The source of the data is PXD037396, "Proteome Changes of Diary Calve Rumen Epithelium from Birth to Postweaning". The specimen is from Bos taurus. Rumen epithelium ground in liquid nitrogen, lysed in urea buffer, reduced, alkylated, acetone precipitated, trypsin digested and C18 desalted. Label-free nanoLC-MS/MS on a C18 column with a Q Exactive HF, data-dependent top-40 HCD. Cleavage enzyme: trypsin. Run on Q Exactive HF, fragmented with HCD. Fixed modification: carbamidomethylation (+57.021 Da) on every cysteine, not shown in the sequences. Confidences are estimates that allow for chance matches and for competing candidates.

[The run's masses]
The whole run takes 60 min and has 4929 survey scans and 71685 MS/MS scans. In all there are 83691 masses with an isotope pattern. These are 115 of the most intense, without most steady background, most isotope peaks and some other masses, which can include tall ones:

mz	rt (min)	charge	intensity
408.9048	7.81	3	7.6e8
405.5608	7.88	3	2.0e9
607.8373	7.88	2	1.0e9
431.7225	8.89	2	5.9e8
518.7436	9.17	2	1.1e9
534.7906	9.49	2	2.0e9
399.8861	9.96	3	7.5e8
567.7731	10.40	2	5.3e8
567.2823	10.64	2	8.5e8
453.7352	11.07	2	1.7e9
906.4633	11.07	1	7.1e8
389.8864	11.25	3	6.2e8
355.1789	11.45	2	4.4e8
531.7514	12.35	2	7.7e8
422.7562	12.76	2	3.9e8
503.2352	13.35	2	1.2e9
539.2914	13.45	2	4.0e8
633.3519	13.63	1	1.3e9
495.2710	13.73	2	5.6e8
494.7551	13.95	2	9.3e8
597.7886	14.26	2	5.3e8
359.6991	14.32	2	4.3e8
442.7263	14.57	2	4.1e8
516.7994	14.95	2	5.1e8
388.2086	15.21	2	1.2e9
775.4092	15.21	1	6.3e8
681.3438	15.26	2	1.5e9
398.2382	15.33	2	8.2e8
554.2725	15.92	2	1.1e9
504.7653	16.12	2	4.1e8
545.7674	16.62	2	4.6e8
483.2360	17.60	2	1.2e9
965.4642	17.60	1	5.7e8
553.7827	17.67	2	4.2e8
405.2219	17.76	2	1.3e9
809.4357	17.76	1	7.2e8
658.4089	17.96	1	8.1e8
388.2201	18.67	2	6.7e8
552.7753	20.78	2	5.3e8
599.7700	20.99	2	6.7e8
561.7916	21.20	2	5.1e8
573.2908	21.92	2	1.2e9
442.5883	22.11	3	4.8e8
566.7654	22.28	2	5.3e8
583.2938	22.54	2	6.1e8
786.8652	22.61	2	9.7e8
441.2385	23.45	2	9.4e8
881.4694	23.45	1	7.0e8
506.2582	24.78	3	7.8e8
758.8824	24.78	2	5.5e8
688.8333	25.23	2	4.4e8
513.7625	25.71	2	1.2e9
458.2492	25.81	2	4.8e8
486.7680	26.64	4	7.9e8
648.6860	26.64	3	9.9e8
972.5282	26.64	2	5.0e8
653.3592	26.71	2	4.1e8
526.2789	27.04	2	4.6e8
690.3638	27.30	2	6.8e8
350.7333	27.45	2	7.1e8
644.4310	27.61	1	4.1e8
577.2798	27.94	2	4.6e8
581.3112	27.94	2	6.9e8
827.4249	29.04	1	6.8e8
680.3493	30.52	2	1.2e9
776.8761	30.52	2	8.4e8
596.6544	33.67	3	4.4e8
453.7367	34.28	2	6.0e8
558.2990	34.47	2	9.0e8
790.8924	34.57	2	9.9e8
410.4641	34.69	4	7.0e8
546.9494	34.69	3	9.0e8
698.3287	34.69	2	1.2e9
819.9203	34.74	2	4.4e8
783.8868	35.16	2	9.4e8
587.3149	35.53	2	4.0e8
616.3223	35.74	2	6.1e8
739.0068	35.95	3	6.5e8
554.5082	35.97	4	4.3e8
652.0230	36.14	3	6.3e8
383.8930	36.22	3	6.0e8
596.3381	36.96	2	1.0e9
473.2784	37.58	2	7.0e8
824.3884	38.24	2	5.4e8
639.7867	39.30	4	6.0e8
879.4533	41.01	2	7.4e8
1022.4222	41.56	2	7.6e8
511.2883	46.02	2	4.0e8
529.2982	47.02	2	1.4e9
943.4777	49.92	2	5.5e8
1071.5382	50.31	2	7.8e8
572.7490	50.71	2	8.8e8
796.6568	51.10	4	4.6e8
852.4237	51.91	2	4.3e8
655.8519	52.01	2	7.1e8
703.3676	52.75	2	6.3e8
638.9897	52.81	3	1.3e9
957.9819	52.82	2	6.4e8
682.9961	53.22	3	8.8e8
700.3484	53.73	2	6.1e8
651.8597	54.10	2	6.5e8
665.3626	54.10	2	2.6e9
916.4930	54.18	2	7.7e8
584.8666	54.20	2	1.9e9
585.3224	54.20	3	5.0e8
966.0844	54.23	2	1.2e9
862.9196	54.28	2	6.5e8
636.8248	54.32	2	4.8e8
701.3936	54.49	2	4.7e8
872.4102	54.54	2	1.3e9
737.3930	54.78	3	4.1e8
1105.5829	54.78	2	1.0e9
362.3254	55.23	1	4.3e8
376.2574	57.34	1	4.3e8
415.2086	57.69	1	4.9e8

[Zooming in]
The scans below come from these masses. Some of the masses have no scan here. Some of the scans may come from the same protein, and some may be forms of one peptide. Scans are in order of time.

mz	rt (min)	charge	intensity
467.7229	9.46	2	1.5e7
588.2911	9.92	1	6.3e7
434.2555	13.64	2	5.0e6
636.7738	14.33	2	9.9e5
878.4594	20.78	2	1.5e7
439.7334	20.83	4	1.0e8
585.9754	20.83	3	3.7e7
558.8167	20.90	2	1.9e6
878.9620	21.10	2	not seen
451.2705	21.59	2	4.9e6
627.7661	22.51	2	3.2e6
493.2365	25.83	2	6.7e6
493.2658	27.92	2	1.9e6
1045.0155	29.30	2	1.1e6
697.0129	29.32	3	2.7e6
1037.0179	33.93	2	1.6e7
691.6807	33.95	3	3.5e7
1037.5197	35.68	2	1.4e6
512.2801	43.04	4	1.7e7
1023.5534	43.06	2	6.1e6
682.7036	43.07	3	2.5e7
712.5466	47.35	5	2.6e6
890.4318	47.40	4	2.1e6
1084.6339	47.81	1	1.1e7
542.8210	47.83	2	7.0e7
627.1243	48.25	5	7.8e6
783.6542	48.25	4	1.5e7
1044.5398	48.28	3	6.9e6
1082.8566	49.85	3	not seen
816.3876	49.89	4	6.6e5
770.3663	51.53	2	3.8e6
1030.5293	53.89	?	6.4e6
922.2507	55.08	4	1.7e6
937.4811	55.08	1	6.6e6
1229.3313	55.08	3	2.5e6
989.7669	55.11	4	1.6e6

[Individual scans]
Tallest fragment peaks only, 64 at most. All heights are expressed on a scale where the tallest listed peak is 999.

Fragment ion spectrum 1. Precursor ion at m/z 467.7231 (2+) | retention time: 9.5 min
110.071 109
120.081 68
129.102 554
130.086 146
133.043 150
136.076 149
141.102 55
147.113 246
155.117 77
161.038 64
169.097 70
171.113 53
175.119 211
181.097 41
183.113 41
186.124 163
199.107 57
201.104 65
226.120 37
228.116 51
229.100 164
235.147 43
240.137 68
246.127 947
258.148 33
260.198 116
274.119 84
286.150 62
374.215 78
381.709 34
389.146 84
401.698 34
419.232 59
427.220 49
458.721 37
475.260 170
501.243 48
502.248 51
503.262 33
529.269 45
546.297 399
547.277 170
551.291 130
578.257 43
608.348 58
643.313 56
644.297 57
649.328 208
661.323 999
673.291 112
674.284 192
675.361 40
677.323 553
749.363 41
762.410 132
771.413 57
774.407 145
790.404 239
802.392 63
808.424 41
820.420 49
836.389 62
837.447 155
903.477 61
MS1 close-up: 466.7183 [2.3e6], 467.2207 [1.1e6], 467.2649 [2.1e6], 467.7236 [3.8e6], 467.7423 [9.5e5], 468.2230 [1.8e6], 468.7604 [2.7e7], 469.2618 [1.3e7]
Explained peaks: y1 at 175.119; y3 at 374.215; y4 at 475.260; y5 at 546.297; y6 at 661.323; y7 at 774.407; b2 at 274.119; b3 at 389.146; y2-17 at 286.150; y5-17 at 529.269; y6-18 at 643.313; y6-17 at 644.297; a1 at 133.043; a2 at 246.127; precursor-18(2+) at 458.721
Putative peptide: CLDATAQR (confidence 99%)
From: Medium-chain acyl-CoA ligase ACSF2, mitochondrial (ACSF2, Q17QJ1)

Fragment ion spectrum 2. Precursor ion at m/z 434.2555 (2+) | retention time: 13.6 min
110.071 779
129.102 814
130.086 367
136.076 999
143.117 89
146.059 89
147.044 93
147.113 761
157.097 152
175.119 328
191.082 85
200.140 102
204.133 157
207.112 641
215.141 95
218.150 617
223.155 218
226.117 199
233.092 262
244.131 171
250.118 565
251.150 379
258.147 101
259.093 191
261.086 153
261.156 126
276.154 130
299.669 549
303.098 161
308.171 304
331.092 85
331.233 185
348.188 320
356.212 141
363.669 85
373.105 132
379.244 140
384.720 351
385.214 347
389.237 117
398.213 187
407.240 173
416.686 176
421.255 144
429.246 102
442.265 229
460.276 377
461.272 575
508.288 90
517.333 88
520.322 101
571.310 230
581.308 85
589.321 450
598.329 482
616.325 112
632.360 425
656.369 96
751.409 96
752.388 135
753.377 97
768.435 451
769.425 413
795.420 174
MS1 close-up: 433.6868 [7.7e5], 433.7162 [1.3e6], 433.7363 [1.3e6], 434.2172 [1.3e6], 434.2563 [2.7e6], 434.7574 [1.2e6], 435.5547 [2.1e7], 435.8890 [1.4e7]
Explained peaks: y1 at 147.113; y2 at 261.156; y3 at 348.188; y4 at 461.272; y5 at 598.329; y5(2+) at 299.669; y6(2+) at 356.212; y7 at 768.435; y7(2+) at 384.720; b2 at 157.097; b4 at 407.240; b5 at 520.322; y1-17 at 130.086; y2-17 at 244.131; y5-17 at 581.308; y7-17 at 751.409; a2 at 129.102; a4 at 379.244; int(GLH) at 308.171; int(GLHL) at 421.255; H immonium at 110.071
Putative peptide: VGLHLSNK (confidence 99%)
From: Medium-chain acyl-CoA ligase ACSF2, mitochondrial (ACSF2, Q17QJ1)

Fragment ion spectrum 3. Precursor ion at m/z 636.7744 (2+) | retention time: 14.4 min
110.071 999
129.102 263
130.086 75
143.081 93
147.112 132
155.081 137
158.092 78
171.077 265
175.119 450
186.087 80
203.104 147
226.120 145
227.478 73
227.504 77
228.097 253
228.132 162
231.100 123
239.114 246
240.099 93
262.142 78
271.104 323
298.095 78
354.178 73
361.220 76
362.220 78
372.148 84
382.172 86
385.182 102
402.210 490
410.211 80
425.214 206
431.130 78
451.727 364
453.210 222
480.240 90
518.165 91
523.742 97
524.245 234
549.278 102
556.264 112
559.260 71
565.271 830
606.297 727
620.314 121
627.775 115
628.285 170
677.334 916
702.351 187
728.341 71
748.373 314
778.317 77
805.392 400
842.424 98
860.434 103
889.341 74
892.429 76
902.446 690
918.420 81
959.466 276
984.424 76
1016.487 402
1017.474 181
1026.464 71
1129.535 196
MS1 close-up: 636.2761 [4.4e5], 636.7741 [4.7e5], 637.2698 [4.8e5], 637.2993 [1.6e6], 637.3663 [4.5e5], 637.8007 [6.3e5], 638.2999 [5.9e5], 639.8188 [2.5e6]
Explained peaks: y2 at 271.104; y3 at 431.130; y4 at 518.165; y6 at 778.317; b2 at 239.114; b7 at 842.424; y7-17 at 889.341; b8-18 at 984.424; precursor-18(2+) at 627.775; H immonium at 110.071
Putative peptide: HTQQFLSCHD (confidence 70%) or none of these (confidence 30%)
From: Medium-chain acyl-CoA ligase ACSF2, mitochondrial (ACSF2, Q17QJ1), if the peptide is right

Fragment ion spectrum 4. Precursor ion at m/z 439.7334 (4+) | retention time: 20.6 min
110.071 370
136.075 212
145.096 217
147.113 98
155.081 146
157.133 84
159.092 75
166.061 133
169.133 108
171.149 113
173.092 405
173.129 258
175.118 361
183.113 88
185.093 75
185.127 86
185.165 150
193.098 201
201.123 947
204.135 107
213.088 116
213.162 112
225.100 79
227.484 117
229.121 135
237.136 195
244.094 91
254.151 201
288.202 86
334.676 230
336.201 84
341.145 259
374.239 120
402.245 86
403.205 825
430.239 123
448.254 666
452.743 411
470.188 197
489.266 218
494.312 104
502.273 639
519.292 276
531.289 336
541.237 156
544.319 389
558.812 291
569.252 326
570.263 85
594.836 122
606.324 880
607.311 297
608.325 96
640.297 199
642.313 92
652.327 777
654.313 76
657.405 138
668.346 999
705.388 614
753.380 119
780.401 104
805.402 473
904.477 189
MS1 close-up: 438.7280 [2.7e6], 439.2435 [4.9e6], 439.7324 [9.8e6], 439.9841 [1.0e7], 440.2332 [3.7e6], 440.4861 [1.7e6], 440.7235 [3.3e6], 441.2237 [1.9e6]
Explained peaks: y1 at 175.118; y2 at 288.202; y3 at 402.245; y4 at 531.289; y5 at 668.346; y5(2+) at 334.676; y6 at 805.402; y6(2+) at 403.205; y7 at 904.477; y7(2+) at 452.743; y8(2+) at 502.273; y9(2+) at 558.812; y13(2+) at 780.401; b5 at 569.252; b6 at 640.297; b7 at 753.380; a2 at 169.133; int(VVH) at 336.201; int(PDQ) at 341.145; int(PDQE) at 470.188; H immonium at 110.071
Putative peptide: VPDQEALVVHHENIR (confidence 99%)
From: Medium-chain acyl-CoA ligase ACSF2, mitochondrial (ACSF2, Q17QJ1)

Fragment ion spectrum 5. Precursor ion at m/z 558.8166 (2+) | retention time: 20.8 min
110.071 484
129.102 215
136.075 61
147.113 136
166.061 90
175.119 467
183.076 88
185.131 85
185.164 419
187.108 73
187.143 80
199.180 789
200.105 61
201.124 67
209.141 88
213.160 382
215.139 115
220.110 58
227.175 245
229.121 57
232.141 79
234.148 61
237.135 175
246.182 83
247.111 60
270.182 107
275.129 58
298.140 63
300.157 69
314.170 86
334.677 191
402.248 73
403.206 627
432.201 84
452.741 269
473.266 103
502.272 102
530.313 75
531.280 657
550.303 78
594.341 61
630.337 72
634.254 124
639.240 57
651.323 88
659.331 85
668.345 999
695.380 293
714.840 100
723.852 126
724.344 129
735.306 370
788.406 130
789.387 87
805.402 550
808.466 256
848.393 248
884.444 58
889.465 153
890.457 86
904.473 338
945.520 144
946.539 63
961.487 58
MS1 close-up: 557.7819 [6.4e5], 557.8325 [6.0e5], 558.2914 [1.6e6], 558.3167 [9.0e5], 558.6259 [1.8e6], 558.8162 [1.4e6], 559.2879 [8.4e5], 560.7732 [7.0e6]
Compared with scan 4, the neutral mass is about 639.29 Da lighter. Recurring here: scan 4's y3, y5, y5(2+), y6, y6(2+), y7, y7(2+) and y8(2+).
Explained peaks: y1 at 175.119; y3 at 402.248; y5 at 668.345; y5(2+) at 334.677; y6 at 805.402; y6(2+) at 403.206; y7 at 904.473; y7(2+) at 452.741; y8(2+) at 502.272; b2 at 213.160; y5-17 at 651.323; a2 at 185.164; precursor-17(2+) at 550.303; int(VH-28) at 209.141; int(VH) at 237.135; H immonium at 110.071
Putative peptide: LVVHHENIR (confidence 99%)
From: Medium-chain acyl-CoA ligase ACSF2, mitochondrial (ACSF2, Q17QJ1)

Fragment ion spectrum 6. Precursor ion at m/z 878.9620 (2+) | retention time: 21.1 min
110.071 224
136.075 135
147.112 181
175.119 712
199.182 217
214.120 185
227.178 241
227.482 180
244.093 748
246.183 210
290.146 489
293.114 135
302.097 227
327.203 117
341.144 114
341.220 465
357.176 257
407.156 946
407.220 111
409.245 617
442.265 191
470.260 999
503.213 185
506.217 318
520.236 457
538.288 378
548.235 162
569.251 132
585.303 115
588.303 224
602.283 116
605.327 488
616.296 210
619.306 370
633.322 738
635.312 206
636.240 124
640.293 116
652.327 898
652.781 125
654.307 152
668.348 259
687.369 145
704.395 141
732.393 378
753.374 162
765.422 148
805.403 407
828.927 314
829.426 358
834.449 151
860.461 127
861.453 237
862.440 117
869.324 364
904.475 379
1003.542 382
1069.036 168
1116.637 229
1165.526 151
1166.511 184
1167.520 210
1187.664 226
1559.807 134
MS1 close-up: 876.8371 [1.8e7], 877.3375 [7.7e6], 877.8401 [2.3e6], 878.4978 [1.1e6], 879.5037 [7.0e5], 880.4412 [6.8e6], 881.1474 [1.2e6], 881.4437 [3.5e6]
Explained peaks: y1 at 175.119; y5 at 668.348; y6 at 805.403; y7 at 904.475; y8 at 1003.542; y9 at 1116.637; y10 at 1187.664; y14(2+) at 828.927; b5 at 569.251; b6 at 640.293; b7 at 753.374; int(PDQ) at 341.144; int(ENI) at 357.176; int(PDQEAL) at 654.307; H immonium at 110.071; y14(2+)+i at 829.426
Putative peptide: VPDQEALVVHHENIR selected as M+1 (confidence 99%)
From: Medium-chain acyl-CoA ligase ACSF2, mitochondrial (ACSF2, Q17QJ1)

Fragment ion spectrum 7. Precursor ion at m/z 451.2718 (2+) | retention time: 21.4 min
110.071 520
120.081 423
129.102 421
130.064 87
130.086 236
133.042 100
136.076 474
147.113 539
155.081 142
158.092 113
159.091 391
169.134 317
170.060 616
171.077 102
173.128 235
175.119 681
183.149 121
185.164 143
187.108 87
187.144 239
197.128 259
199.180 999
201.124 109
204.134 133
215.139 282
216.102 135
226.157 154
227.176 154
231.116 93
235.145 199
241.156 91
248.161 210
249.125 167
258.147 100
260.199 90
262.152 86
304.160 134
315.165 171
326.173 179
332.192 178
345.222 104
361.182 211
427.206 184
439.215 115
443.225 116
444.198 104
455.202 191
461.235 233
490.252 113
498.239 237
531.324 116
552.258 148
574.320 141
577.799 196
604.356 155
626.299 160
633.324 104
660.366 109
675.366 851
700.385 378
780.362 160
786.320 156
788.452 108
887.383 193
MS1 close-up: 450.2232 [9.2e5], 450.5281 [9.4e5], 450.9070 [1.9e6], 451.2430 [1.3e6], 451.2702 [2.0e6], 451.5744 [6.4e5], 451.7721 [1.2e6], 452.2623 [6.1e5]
Explained peaks: y1 at 147.113; y2 at 204.134; y3 at 332.192; y4 at 461.235; y5 at 574.320; y6 at 675.366; y7 at 788.452; b2 at 227.176; y1-18 at 129.102; y1-17 at 130.086; y2-17 at 187.108; y3-17 at 315.165; y4-18 at 443.225; a2 at 199.180
Putative peptide: LITLEQGK (confidence 99%)
From: a variant or close relative of Methylmalonate-semialdehyde/malonate-semialdehyde dehydrogenase [acylating], mitochondrial (ALDH6A1, Q07536)
Probably co-isolated: WEFTCQHGER [z=3] - y1 at 175.119; y2 at 304.160; y3 at 361.182; y4 at 498.239; y5 at 626.299; y7 at 887.383

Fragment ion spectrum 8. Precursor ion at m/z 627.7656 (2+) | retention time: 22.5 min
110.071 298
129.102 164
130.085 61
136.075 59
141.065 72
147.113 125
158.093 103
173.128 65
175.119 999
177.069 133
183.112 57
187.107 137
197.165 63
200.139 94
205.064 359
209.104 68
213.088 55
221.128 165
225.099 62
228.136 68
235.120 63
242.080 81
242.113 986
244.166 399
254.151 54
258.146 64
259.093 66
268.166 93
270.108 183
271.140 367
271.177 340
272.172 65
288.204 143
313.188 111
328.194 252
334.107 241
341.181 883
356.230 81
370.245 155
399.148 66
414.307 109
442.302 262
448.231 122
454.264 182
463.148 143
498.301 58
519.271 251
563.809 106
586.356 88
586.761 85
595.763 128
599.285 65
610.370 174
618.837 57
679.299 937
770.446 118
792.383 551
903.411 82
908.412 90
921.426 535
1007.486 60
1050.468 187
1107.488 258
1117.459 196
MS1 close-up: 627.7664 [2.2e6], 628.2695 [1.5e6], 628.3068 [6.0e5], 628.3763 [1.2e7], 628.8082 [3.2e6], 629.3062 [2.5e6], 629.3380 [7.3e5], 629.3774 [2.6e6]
Explained peaks: y1 at 175.119; y2 at 288.204; y3 at 448.231; y4 at 519.271; y5 at 679.299; y6 at 792.383; y7 at 921.426; y8 at 1050.468; y9 at 1107.488; b2 at 205.064; b3 at 334.107; b4 at 463.148; y1-17 at 158.093; y2-17 at 271.177; y7-18 at 903.411; b2-64 at 141.065; b3-64 at 270.108; b4-64 at 399.148; a2 at 177.069; precursor-64(2+) at 595.763; int(EE) at 259.093
Putative peptide: M(ox)GEEICACIR (confidence 99%)
From: Medium-chain acyl-CoA ligase ACSF2, mitochondrial (ACSF2, Q17QJ1)

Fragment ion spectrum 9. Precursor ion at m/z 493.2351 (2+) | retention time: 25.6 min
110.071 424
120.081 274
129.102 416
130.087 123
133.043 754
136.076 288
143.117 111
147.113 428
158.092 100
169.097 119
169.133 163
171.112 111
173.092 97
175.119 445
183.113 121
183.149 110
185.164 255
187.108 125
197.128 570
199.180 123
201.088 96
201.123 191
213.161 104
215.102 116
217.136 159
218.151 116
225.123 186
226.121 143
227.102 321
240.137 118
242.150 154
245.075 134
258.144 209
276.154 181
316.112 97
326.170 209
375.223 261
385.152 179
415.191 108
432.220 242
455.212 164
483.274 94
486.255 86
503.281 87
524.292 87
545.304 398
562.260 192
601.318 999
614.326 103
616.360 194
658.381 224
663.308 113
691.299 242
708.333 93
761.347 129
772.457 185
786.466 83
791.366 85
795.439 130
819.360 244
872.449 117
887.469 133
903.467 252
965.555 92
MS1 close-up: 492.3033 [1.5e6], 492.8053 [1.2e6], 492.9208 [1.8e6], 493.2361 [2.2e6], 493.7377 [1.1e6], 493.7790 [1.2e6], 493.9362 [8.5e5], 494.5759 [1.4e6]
Explained peaks: y1 at 147.113; y2 at 276.154; y3 at 375.223; y5 at 601.318; y6 at 761.347; b2 at 225.123; b3 at 385.152; y1-18 at 129.102; y1-17 at 130.087; y2-18 at 258.144; y4-18 at 486.255; a2 at 197.128; int(PEV) at 326.170; int(PEVE) at 455.212; C(cam) immonium at 133.043
Putative peptide: (pyro)-QICPEVEK (confidence 99%)
From: Medium-chain acyl-CoA ligase ACSF2, mitochondrial (ACSF2, Q17QJ1)

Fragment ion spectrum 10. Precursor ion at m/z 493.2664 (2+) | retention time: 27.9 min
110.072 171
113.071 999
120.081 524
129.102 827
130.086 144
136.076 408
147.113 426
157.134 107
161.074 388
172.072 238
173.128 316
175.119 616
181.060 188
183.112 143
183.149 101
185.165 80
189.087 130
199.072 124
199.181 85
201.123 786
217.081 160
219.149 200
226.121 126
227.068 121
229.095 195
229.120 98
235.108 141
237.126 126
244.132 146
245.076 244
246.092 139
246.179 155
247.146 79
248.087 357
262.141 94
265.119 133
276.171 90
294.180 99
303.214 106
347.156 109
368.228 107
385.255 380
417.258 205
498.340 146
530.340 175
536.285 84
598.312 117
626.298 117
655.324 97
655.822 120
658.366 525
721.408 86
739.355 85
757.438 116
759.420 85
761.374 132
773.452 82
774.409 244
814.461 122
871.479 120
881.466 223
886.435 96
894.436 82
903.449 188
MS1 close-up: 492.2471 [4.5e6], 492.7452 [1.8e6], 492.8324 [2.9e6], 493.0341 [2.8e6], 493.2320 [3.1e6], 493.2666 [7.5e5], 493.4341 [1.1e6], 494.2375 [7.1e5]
Explained peaks: y1 at 175.119; y3 at 385.255; y4 at 498.340; y5 at 658.366; y6 at 757.438; y7 at 814.461; y8 at 871.479; b2 at 172.072; b3 at 229.095; y3-17 at 368.228
Putative peptide: NGGVCIPIR (confidence 99%)
From: Beta-defensin 12 (DEFB12, P46170) (or a close relative)

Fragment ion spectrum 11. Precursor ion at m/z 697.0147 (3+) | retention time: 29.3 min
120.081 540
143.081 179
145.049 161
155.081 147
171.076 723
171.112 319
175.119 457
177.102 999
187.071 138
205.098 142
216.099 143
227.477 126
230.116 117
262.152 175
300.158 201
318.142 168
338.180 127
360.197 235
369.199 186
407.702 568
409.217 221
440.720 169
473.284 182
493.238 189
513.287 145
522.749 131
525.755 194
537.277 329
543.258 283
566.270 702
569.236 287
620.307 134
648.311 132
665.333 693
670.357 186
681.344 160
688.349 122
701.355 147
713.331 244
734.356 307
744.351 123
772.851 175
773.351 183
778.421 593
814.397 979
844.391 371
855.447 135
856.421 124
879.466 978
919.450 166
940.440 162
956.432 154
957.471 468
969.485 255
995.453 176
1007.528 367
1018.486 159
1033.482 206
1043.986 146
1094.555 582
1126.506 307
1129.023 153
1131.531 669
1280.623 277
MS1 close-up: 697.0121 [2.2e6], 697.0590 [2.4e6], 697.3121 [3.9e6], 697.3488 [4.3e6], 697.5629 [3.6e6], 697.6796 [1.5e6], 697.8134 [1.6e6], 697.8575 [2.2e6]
Explained peaks: y1 at 175.119; y3 at 360.197; y4 at 473.284; y5 at 620.307; y6 at 734.356; y8 at 919.450; y9 at 1033.482; b3 at 230.116; b8 at 844.391; b9 at 957.471; y6-64 at 670.357; y9-64 at 969.485; b9-17 at 940.440; b16-18(2+) at 856.421
Putative peptide: GATLSHYNIVNNANM(ox)IGQR (confidence 99%)
From: Medium-chain acyl-CoA ligase ACSF2, mitochondrial (ACSF2, Q17QJ1)
Probably co-isolated: LGESQTLQQFSR [z=2] - b2 at 171.112; y2 at 262.152; y3 at 409.217; y4 at 537.277; y5 at 665.333; y6 at 778.421; y7 at 879.466; y8 at 1007.528; y9 at 1094.555; y11 at 1280.623

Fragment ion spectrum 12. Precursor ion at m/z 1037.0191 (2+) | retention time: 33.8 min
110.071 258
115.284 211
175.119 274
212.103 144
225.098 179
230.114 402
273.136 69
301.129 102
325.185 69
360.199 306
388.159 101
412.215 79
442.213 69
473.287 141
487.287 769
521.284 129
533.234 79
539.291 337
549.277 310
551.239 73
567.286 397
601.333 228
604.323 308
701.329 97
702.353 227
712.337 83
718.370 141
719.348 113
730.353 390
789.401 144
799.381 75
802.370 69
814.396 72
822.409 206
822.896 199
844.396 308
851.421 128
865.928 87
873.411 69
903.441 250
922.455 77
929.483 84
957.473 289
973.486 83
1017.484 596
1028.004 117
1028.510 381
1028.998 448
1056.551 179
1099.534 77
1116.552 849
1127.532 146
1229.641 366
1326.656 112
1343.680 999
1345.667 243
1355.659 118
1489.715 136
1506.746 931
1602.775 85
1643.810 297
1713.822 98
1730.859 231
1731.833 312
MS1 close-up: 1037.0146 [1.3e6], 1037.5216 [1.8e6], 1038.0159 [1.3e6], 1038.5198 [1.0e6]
Relative to scan 11, this peptide measures about 16.00 Da lighter. Recurring here: scan 11's b3, b8, b9, y1, y3 and y4. Moved by the same mass: that scan's y5 to 604.323, y6 to 718.370, y8 to 903.441, y9 to 1017.484.
Explained peaks: y1 at 175.119; y3 at 360.199; y4 at 473.287; y5 at 604.323; y6 at 718.370; y7 at 789.401; y8 at 903.441; y9 at 1017.484; y10 at 1116.552; y11 at 1229.641; y12 at 1343.680; y13 at 1506.746; y14 at 1643.810; y14(2+) at 822.409; y15 at 1730.859; y15(2+) at 865.928; y16(2+) at 922.455; b3 at 230.114; b6 at 567.286; b7 at 730.353; b8 at 844.396; b9 at 957.473; b10 at 1056.551; b13 at 1355.659; b16 at 1713.822; y6-17 at 701.329; y10-17 at 1099.534; y12-17 at 1326.656; y13-17 at 1489.715; b3-18 at 212.103; b4-18 at 325.185; b5-18 at 412.215; b6-18 at 549.277; b7-18 at 712.337; a6 at 539.291; a7 at 702.353; a9 at 929.483; precursor-18(2+) at 1028.004; precursor-17(2+) at 1028.510; int(SH) at 225.098; int(HY-28) at 273.136; int(HY) at 301.129; int(SHY) at 388.159; H immonium at 110.071
Putative peptide: GATLSHYNIVNNANMIGQR (confidence 99%)
From: Medium-chain acyl-CoA ligase ACSF2, mitochondrial (ACSF2, Q17QJ1)

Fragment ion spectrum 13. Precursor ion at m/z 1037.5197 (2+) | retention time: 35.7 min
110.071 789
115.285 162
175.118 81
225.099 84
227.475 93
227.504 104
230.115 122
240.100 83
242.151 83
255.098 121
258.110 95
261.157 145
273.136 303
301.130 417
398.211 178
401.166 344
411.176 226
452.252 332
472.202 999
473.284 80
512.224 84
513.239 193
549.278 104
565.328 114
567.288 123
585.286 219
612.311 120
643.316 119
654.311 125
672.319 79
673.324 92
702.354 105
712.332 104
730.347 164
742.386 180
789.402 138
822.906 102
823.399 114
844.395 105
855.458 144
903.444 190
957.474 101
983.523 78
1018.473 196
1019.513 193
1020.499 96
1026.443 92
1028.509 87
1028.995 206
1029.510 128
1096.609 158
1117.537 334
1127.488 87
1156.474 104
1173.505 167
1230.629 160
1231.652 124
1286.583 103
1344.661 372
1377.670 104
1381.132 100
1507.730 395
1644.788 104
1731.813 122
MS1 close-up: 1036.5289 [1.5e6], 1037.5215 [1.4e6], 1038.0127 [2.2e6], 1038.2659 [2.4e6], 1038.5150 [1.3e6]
Against scan 12, this peptide measures about 1.00 Da heavier. Recurring here: scan 12's b6, b7, b8, b9, y1, y4, y7 and y8. Shifted by that mass: scan 12's y9 to 1018.473, y10 to 1117.537, y11 to 1230.629, y12 to 1344.661, y13 to 1507.730.
Explained peaks: y1 at 175.118; y4 at 473.284; y7 at 789.402; y8 at 903.444; y9 at 1018.473; y10 at 1117.537; y11 at 1230.629; y12 at 1344.661; y13 at 1507.730; y14 at 1644.788; y14(2+) at 822.906; y15 at 1731.813; b3 at 230.115; b6 at 567.288; b7 at 730.347; b8 at 844.395; b9 at 957.474; b12(2+) at 643.316; b6-18 at 549.278; b7-18 at 712.332; a7 at 702.354; precursor-18(2+) at 1028.509; precursor-17(2+) at 1028.995; H immonium at 110.071
Putative peptide: GATLSHYNIVN(deam)NANMIGQR (confidence 85%) or none of these (confidence 15%)
From: Medium-chain acyl-CoA ligase ACSF2, mitochondrial (ACSF2, Q17QJ1)

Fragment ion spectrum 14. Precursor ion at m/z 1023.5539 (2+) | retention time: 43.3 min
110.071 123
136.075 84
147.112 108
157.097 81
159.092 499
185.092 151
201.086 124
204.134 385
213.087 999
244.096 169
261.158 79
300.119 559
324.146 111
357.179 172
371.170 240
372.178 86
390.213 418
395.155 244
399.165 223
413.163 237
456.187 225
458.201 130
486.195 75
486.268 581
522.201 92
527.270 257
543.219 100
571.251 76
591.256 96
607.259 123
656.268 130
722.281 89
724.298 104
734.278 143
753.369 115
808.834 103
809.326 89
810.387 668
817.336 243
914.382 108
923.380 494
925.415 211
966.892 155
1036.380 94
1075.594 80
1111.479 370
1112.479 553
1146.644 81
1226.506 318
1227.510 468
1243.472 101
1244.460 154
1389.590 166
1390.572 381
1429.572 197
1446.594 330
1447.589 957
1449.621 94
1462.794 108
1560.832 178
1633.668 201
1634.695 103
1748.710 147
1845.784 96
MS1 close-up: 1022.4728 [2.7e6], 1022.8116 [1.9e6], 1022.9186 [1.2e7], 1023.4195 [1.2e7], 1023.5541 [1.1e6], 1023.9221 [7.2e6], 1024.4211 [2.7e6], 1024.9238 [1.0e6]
Explained peaks: y1 at 147.112; y2 at 261.158; y4 at 486.268; b2 at 244.096; b3 at 357.179; b13 at 1560.832; H immonium at 110.071
Putative peptide: DQLIQNLLKEEHVPQNK (confidence 90%)
From: L-lactate dehydrogenase A chain (LDHA, P19858)

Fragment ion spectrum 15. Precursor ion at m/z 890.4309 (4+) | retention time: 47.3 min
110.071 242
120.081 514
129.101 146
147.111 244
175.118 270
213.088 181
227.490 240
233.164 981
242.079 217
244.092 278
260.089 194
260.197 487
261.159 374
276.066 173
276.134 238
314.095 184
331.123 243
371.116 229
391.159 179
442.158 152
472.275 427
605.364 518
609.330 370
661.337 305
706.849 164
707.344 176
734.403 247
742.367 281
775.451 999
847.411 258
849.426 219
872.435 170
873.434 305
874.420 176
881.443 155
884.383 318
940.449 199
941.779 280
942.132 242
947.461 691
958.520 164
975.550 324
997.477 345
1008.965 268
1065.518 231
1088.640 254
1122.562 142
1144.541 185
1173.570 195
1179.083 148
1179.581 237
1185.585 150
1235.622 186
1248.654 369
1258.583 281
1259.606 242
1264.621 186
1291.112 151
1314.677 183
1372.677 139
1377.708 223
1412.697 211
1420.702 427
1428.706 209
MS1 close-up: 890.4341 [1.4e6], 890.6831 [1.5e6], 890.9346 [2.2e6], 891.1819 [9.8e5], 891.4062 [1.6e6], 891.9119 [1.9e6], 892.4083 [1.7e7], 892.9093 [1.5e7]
Explained peaks: y1 at 147.111; y2 at 260.197; y4 at 472.275; y5 at 609.330; y7 at 884.383; y8 at 997.477; y9 at 1144.541; y10 at 1258.583; y12 at 1428.706; y16(2+) at 940.449; y17(2+) at 1008.965; y18(2+) at 1065.518; y20(2+) at 1179.083; y21(2+) at 1235.622; y23(2+) at 1314.677; y25(2+) at 1420.702; y25(3+) at 947.461; b2 at 261.159; y1-18 at 129.101; y6-17 at 707.344; b14-17 at 1412.697; a2 at 233.164; int(PD) at 213.088; int(DSG-18) at 242.079; int(QD) at 244.092; int(DSG) at 260.089; int(CD) at 276.066; int(FQ) at 276.134; int(QDS) at 331.123; int(FQD) at 391.159; H immonium at 110.071; F immonium at 120.081; y20(2+)+i at 1179.581
Putative peptide: LFQDSGAPDGTLNIIHGQHEAVNFICDHPDIK (confidence 99%)
From: Methylmalonate-semialdehyde/malonate-semialdehyde dehydrogenase [acylating], mitochondrial (ALDH6A1, Q07536)

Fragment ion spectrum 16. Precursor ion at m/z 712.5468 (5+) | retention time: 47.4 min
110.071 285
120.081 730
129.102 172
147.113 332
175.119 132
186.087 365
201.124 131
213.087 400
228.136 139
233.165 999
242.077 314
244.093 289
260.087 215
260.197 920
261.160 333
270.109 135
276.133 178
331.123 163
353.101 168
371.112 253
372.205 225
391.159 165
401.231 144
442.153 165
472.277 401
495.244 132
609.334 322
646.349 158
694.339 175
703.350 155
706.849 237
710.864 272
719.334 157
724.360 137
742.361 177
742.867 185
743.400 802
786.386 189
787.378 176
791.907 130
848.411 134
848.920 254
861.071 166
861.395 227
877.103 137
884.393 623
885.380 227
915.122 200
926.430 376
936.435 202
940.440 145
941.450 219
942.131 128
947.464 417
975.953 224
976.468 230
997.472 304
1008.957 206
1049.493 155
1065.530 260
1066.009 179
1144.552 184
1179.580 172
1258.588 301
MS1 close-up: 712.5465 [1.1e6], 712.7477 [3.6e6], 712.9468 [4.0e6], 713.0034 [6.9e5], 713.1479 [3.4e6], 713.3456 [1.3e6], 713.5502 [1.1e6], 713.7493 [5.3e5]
Same neutral mass as scan 15, at another charge and at about the same time. Recurring here: that scan's y5, y7, y8, y9, y10, y16(2+), y17(2+) and y25(3+).
Explained peaks: y1 at 147.113; y2 at 260.197; y4 at 472.277; y5 at 609.334; y6 at 724.360; y7 at 884.393; y8 at 997.472; y9 at 1144.552; y10 at 1258.588; y16(2+) at 940.440; y17(2+) at 1008.957; y20(3+) at 786.386; y24(3+) at 915.122; y25(3+) at 947.464; b2 at 261.160; b7 at 719.334; b20(2+) at 1066.009; y1-18 at 129.102; a2 at 233.165; int(GQ) at 186.087; int(PD) at 213.087; int(LN) at 228.136; int(DSG-18) at 242.077; int(QD) at 244.093; int(DSG) at 260.087; int(PDG) at 270.109; int(FQ) at 276.133; int(QDS) at 331.123; int(FQD) at 391.159; H immonium at 110.071; F immonium at 120.081
Putative peptide: LFQDSGAPDGTLNIIHGQHEAVNFICDHPDIK (confidence 99%)
From: Methylmalonate-semialdehyde/malonate-semialdehyde dehydrogenase [acylating], mitochondrial (ALDH6A1, Q07536)

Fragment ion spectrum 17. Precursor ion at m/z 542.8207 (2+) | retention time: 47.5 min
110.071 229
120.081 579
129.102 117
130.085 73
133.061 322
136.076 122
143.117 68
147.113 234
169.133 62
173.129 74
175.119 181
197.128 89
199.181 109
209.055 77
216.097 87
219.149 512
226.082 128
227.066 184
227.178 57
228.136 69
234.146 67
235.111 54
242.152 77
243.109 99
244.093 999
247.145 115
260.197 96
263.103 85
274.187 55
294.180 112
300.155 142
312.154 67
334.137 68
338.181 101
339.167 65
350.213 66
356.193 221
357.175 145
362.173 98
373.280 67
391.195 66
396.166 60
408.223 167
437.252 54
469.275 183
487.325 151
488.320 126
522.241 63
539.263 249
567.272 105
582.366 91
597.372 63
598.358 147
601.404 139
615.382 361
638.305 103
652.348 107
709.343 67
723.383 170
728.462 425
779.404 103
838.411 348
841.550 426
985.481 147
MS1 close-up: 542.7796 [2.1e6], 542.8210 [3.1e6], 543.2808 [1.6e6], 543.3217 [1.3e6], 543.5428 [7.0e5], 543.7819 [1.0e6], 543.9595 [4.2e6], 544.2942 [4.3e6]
Relative to scan 14, the neutral mass is about 961.47 Da lighter. Recurring here: that scan's b2, b3 and y1.
Explained peaks: y1 at 147.113; y2 at 260.197; y3 at 373.280; y4 at 487.325; y5 at 615.382; y6 at 728.462; y7 at 841.550; b2 at 244.093; b3 at 357.175; y1-18 at 129.102; y1-17 at 130.085; y5-17 at 598.358; b2-18 at 226.082; b2-17 at 227.066; b3-18 at 339.167; a2 at 216.097; int(IQN) at 356.193; int(LIQN) at 469.275
Putative peptide: DQLIQNLLK (confidence 99%)
From: L-lactate dehydrogenase A chain (LDHA, P19858)
Probably co-isolated: VFDAIMNFK [z=2] - b2 at 247.145; y2 at 294.180; b3 at 362.173; y3 at 408.223; y4 at 539.263; y5 at 652.348; y6 at 723.383; y7 at 838.411; y8 at 985.481

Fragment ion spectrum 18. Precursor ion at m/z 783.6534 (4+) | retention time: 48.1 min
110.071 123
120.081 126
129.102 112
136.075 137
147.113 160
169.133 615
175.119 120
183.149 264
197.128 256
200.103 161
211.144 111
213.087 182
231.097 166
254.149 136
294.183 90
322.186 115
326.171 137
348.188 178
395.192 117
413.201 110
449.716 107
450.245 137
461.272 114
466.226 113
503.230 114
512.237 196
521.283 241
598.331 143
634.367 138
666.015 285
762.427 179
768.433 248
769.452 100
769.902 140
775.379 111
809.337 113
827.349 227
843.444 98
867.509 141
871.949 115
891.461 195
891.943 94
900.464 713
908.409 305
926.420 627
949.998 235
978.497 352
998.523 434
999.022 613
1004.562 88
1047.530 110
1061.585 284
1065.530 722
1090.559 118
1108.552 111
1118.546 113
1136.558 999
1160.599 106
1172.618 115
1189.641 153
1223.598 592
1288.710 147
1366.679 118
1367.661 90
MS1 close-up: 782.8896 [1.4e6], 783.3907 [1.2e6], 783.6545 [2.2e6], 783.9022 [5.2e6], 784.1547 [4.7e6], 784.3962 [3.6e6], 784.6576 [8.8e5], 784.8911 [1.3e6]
Relative to scan 2, this peptide measures about 2264.09 Da heavier. Shared peaks include that scan's y1, y3, y4, y5 and y7.
Explained peaks: y1 at 147.113; y3 at 348.188; y4 at 461.272; y5 at 598.331; y7 at 768.433; y8 at 867.509; y9 at 1004.562; y10 at 1061.585; y11 at 1189.641; y12 at 1288.710; y14(2+) at 769.902; y15(2+) at 843.444; y16(2+) at 871.949; y17(2+) at 900.464; y18(2+) at 949.998; y19(2+) at 998.523; y19(3+) at 666.015; b8 at 827.349; b9 at 926.420; b10(2+) at 512.237; b11 at 1136.558; y1-18 at 129.102; y11-17 at 1172.618; y17-18(2+) at 891.461; y17-17(2+) at 891.943; b8-18 at 809.337; b9-18 at 908.409; b10-18(2+) at 503.230; b11-18 at 1118.546; int(VP-28) at 169.133; int(PL-28) at 183.149; int(VP) at 197.128; int(PL) at 211.144; int(PVG) at 254.149; H immonium at 110.071; F immonium at 120.081; Y immonium at 136.075; y19(2+)+i at 999.022
Putative peptide: SSGELDHTVPLPVGGFSYVQGHVGLHLSNK (confidence 99%)
From: Medium-chain acyl-CoA ligase ACSF2, mitochondrial (ACSF2, Q17QJ1)

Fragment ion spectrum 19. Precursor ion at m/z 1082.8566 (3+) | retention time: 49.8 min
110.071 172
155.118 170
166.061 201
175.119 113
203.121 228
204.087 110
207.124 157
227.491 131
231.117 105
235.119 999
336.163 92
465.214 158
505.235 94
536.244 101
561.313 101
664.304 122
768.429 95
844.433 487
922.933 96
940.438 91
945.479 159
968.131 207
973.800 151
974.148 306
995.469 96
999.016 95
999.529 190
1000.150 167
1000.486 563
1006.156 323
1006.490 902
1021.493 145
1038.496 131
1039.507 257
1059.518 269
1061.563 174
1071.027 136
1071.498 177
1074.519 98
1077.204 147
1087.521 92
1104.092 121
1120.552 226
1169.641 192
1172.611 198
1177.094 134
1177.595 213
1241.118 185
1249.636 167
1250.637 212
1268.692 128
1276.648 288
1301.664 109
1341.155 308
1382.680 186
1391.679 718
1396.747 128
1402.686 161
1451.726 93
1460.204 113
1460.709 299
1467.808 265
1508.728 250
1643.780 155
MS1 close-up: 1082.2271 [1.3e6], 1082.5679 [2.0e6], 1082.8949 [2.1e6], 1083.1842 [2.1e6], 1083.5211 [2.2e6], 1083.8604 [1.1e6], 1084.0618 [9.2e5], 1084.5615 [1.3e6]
Explained peaks: y1 at 175.119; y4 at 561.313; y7 at 844.433; y8 at 945.479; y9 at 1059.518; y10 at 1172.611; y11 at 1301.664; y12 at 1402.686; y19(2+) at 1071.027; y20(2+) at 1120.552; y21(2+) at 1177.094; y22(2+) at 1241.118; y23(2+) at 1276.648; y24(2+) at 1341.155; y25(2+) at 1391.679; y26(2+) at 1460.204; y27(2+) at 1508.728; y27(3+) at 1006.156; b2 at 231.117; b17(2+) at 922.933; y25-18(2+) at 1382.680; y26-17(2+) at 1451.726; a2 at 203.121; precursor-17(3+) at 1077.204; int(PHTEA) at 536.244; int(PHTEAQ) at 664.304; H immonium at 110.071; y27(3+)+i at 1006.490; y21(2+)+i at 1177.595; y26(2+)+i at 1460.709
Putative peptide: VMPHTEAQIVNTETGTLTELNTPGELCIR, carrying a sodium ion in place of a proton (+21.982 Da) at an undetermined site (confidence 90%)
From: Medium-chain acyl-CoA ligase ACSF2, mitochondrial (ACSF2, Q17QJ1)

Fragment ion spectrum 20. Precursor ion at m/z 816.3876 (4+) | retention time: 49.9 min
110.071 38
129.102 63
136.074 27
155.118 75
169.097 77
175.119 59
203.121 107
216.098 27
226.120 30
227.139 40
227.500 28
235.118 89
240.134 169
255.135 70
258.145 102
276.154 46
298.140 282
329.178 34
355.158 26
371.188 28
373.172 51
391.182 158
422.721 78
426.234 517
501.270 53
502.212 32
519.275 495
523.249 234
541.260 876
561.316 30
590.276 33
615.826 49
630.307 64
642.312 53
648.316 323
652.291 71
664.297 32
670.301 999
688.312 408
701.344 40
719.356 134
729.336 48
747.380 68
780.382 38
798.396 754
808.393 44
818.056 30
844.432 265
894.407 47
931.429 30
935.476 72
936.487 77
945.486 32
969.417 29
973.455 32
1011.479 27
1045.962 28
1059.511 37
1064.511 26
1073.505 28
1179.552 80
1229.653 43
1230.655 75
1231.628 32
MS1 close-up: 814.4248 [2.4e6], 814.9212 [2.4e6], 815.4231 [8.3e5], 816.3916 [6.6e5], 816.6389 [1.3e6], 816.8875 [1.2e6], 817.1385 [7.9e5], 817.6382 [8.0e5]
Explained peaks: y1 at 175.119; y4 at 561.316; y6 at 747.380; y7 at 844.432; y7(2+) at 422.721; y8 at 945.486; y9 at 1059.511; y11(2+) at 670.301; y27(3+) at 1011.479; b8 at 894.407; b19(2+) at 1045.962; a2 at 203.121; int(LNT) at 329.178; int(LNTP) at 426.234; H immonium at 110.071
Putative peptide: VMPHTEAQIVNTETGTLTELNTPGELCIR with a calcium ion in place of two protons (+37.947 Da); the site is not settled (confidence 40%) or none of these (confidence 60%)
From: Medium-chain acyl-CoA ligase ACSF2, mitochondrial (ACSF2, Q17QJ1), if the peptide is right

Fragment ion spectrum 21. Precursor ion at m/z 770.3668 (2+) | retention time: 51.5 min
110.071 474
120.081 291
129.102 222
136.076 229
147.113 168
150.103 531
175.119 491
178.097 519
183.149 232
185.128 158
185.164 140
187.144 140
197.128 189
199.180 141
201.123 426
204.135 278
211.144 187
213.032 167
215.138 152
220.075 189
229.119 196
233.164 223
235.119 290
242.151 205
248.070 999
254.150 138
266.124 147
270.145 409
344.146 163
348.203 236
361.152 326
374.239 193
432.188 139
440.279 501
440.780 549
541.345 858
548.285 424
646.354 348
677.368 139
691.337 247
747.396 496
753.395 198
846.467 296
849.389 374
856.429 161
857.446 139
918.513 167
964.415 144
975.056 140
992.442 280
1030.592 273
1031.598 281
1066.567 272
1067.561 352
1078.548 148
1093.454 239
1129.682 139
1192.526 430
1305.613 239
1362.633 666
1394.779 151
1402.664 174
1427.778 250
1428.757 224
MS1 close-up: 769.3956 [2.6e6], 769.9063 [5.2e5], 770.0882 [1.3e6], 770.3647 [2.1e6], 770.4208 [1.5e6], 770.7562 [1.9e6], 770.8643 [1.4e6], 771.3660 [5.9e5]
Explained peaks: nothing assigned
Putative peptide: unknown

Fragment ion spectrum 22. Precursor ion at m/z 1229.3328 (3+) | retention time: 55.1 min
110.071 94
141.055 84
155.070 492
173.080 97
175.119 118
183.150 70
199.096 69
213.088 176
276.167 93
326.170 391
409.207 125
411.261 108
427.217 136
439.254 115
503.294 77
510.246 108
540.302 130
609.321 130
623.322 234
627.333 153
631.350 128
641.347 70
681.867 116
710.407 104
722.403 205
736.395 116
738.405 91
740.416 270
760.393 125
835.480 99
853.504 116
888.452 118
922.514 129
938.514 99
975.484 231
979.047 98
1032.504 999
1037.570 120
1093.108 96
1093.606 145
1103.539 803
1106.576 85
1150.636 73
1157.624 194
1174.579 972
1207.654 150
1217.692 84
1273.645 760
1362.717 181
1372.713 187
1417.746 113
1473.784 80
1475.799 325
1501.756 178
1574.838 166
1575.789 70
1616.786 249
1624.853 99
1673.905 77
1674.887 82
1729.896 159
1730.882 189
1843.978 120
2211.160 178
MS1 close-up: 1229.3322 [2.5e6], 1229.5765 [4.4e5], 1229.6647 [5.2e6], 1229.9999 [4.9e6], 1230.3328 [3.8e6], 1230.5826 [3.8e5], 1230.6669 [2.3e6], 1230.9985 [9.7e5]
Explained peaks: y1 at 175.119; y2 at 276.167; y4 at 503.294; y5 at 631.350; y6 at 760.393; y7 at 888.452; y8 at 975.484; y9 at 1032.504; y10 at 1103.539; y11 at 1174.579; y12 at 1273.645; y13 at 1372.713; y14 at 1501.756; y15 at 1616.786; y21 at 2211.160; y28(2+) at 1473.784; b3 at 326.170; b4 at 439.254; b5 at 540.302; b6 at 641.347; b7 at 740.416; b8 at 853.504; b13 at 1362.717; b13(2+) at 681.867; b14 at 1475.799; b14(2+) at 738.405; b18(2+) at 922.514; b19(2+) at 979.047; b21(2+) at 1093.108; b22(2+) at 1157.624; b7-18 at 722.403; b12-18 at 1207.654; a2 at 183.150; a4 at 411.261; int(PD) at 213.088; int(PDLT) at 427.217; int(PDLTTV) at 627.333; H immonium at 110.071; b21(2+)+i at 1093.606
Putative peptide: LPDLTTVISVDAHLPGTLLLDEVVAAGSQEQNLTR (confidence 99%)
From: Medium-chain acyl-CoA ligase ACSF2, mitochondrial (ACSF2, Q17QJ1)

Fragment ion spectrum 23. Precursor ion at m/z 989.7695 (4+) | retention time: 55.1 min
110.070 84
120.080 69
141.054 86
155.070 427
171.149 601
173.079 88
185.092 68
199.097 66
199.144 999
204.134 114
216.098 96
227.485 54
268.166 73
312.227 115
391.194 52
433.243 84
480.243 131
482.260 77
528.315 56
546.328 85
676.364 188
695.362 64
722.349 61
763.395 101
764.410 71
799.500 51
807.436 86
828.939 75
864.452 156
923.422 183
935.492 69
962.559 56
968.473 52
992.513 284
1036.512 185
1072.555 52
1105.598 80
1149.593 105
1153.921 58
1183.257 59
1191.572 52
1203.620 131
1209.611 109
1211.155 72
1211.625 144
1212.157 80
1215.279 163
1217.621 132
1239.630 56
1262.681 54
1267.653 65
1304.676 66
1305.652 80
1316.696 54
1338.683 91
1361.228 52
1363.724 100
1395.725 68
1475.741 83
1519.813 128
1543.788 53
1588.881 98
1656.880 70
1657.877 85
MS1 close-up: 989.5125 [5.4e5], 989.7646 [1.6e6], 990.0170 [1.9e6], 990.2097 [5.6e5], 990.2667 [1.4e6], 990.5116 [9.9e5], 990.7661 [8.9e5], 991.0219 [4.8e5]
Explained peaks: y2 at 204.134; y4 at 480.243; y6 at 676.364; y7 at 763.395; y8 at 923.422; y9 at 1036.512; y10 at 1149.593; y11 at 1262.681; y12 at 1363.724; y14 at 1519.813; y15 at 1656.880; y15(2+) at 828.939; y26(2+) at 1338.683; y32(3+) at 1153.921; y34(3+) at 1215.279; b2 at 199.144; b3 at 312.227; b23-18(2+) at 1209.611; a2 at 171.149; int(PS) at 185.092; int(GGT) at 216.098; H immonium at 110.070; F immonium at 120.080; y15+i at 1657.877
Putative peptide: VVLPSPLYHCLGSVGGTMVSLMHGVTLILCSPVFEGK selected as M+1 (confidence 90%)
From: Medium-chain acyl-CoA ligase ACSF2, mitochondrial (ACSF2, Q17QJ1)

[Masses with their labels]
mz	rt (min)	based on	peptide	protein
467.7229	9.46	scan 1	CLDATAQR	ACSF2
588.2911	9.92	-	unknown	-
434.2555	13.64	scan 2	VGLHLSNK	ACSF2
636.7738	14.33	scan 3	HTQQFLSCHD (uncertain)	ACSF2, if the peptide is right
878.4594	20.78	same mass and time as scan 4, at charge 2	VPDQEALVVHHENIR	ACSF2
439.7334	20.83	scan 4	VPDQEALVVHHENIR	ACSF2
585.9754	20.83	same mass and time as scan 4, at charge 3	VPDQEALVVHHENIR	ACSF2
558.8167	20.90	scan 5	LVVHHENIR	ACSF2
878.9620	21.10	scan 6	VPDQEALVVHHENIR selected as M+1	ACSF2
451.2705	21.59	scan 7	LITLEQGK	a variant or close relative of ALDH6A1
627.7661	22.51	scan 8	M(ox)GEEICACIR	ACSF2
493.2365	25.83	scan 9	(pyro)-QICPEVEK	ACSF2
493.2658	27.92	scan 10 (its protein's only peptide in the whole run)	NGGVCIPIR	DEFB12 (or a close relative) (rests on one peptide)
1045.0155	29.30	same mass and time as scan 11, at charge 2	GATLSHYNIVNNANM(ox)IGQR	ACSF2
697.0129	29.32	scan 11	GATLSHYNIVNNANM(ox)IGQR	ACSF2
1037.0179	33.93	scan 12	GATLSHYNIVNNANMIGQR	ACSF2
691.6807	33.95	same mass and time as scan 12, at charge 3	GATLSHYNIVNNANMIGQR	ACSF2
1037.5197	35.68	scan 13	GATLSHYNIVN(deam)NANMIGQR	ACSF2
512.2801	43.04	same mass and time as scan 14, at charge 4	DQLIQNLLKEEHVPQNK	LDHA
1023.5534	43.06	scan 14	DQLIQNLLKEEHVPQNK	LDHA
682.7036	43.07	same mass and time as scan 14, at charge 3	DQLIQNLLKEEHVPQNK	LDHA
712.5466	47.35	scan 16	LFQDSGAPDGTLNIIHGQHEAVNFICDHPDIK	ALDH6A1
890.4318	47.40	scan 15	LFQDSGAPDGTLNIIHGQHEAVNFICDHPDIK	ALDH6A1
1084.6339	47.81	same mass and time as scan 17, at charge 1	DQLIQNLLK	LDHA
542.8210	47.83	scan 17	DQLIQNLLK	LDHA
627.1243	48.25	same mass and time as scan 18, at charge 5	SSGELDHTVPLPVGGFSYVQGHVGLHLSNK	ACSF2
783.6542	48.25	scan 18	SSGELDHTVPLPVGGFSYVQGHVGLHLSNK	ACSF2
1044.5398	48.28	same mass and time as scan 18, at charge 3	SSGELDHTVPLPVGGFSYVQGHVGLHLSNK	ACSF2
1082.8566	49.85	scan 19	VMPHTEAQIVNTETGTLTELNTPGELCIR with a sodium ion in place of a proton (+21.982 Da); the site is not settled	ACSF2
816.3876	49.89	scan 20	VMPHTEAQIVNTETGTLTELNTPGELCIR, carrying a calcium ion in place of two protons (+37.947 Da) at an undetermined site (only a guess)	ACSF2, if the peptide is right
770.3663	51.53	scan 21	unknown	-
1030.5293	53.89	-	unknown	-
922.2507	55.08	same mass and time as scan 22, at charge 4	LPDLTTVISVDAHLPGTLLLDEVVAAGSQEQNLTR	ACSF2
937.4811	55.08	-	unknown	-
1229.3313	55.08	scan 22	LPDLTTVISVDAHLPGTLLLDEVVAAGSQEQNLTR	ACSF2
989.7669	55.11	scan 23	VVLPSPLYHCLGSVGGTMVSLMHGVTLILCSPVFEGK selected as M+1	ACSF2

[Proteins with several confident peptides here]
- Scans 1, 2, 4, 5, 6, 8, 9, 11, 12, 13, 18, 19, 22 and 23: 11 peptides of Medium-chain acyl-CoA ligase ACSF2, mitochondrial (ACSF2, Q17QJ1). These scans cover residues 43-72, 77-99, 192-199, 210-244, 272-290, 303-339, 436-464 and 548-557 of its 615 residues. Scans 3 and 20 may belong here too.
- Scans 7, 15 and 16: 2 peptides of Methylmalonate-semialdehyde/malonate-semialdehyde dehydrogenase [acylating], mitochondrial (ALDH6A1, Q07536) or of its close relatives.
- Scans 14 and 17: 2 peptides of L-lactate dehydrogenase A chain (LDHA, P19858). These scans cover residues 6-22 of its 332 residues.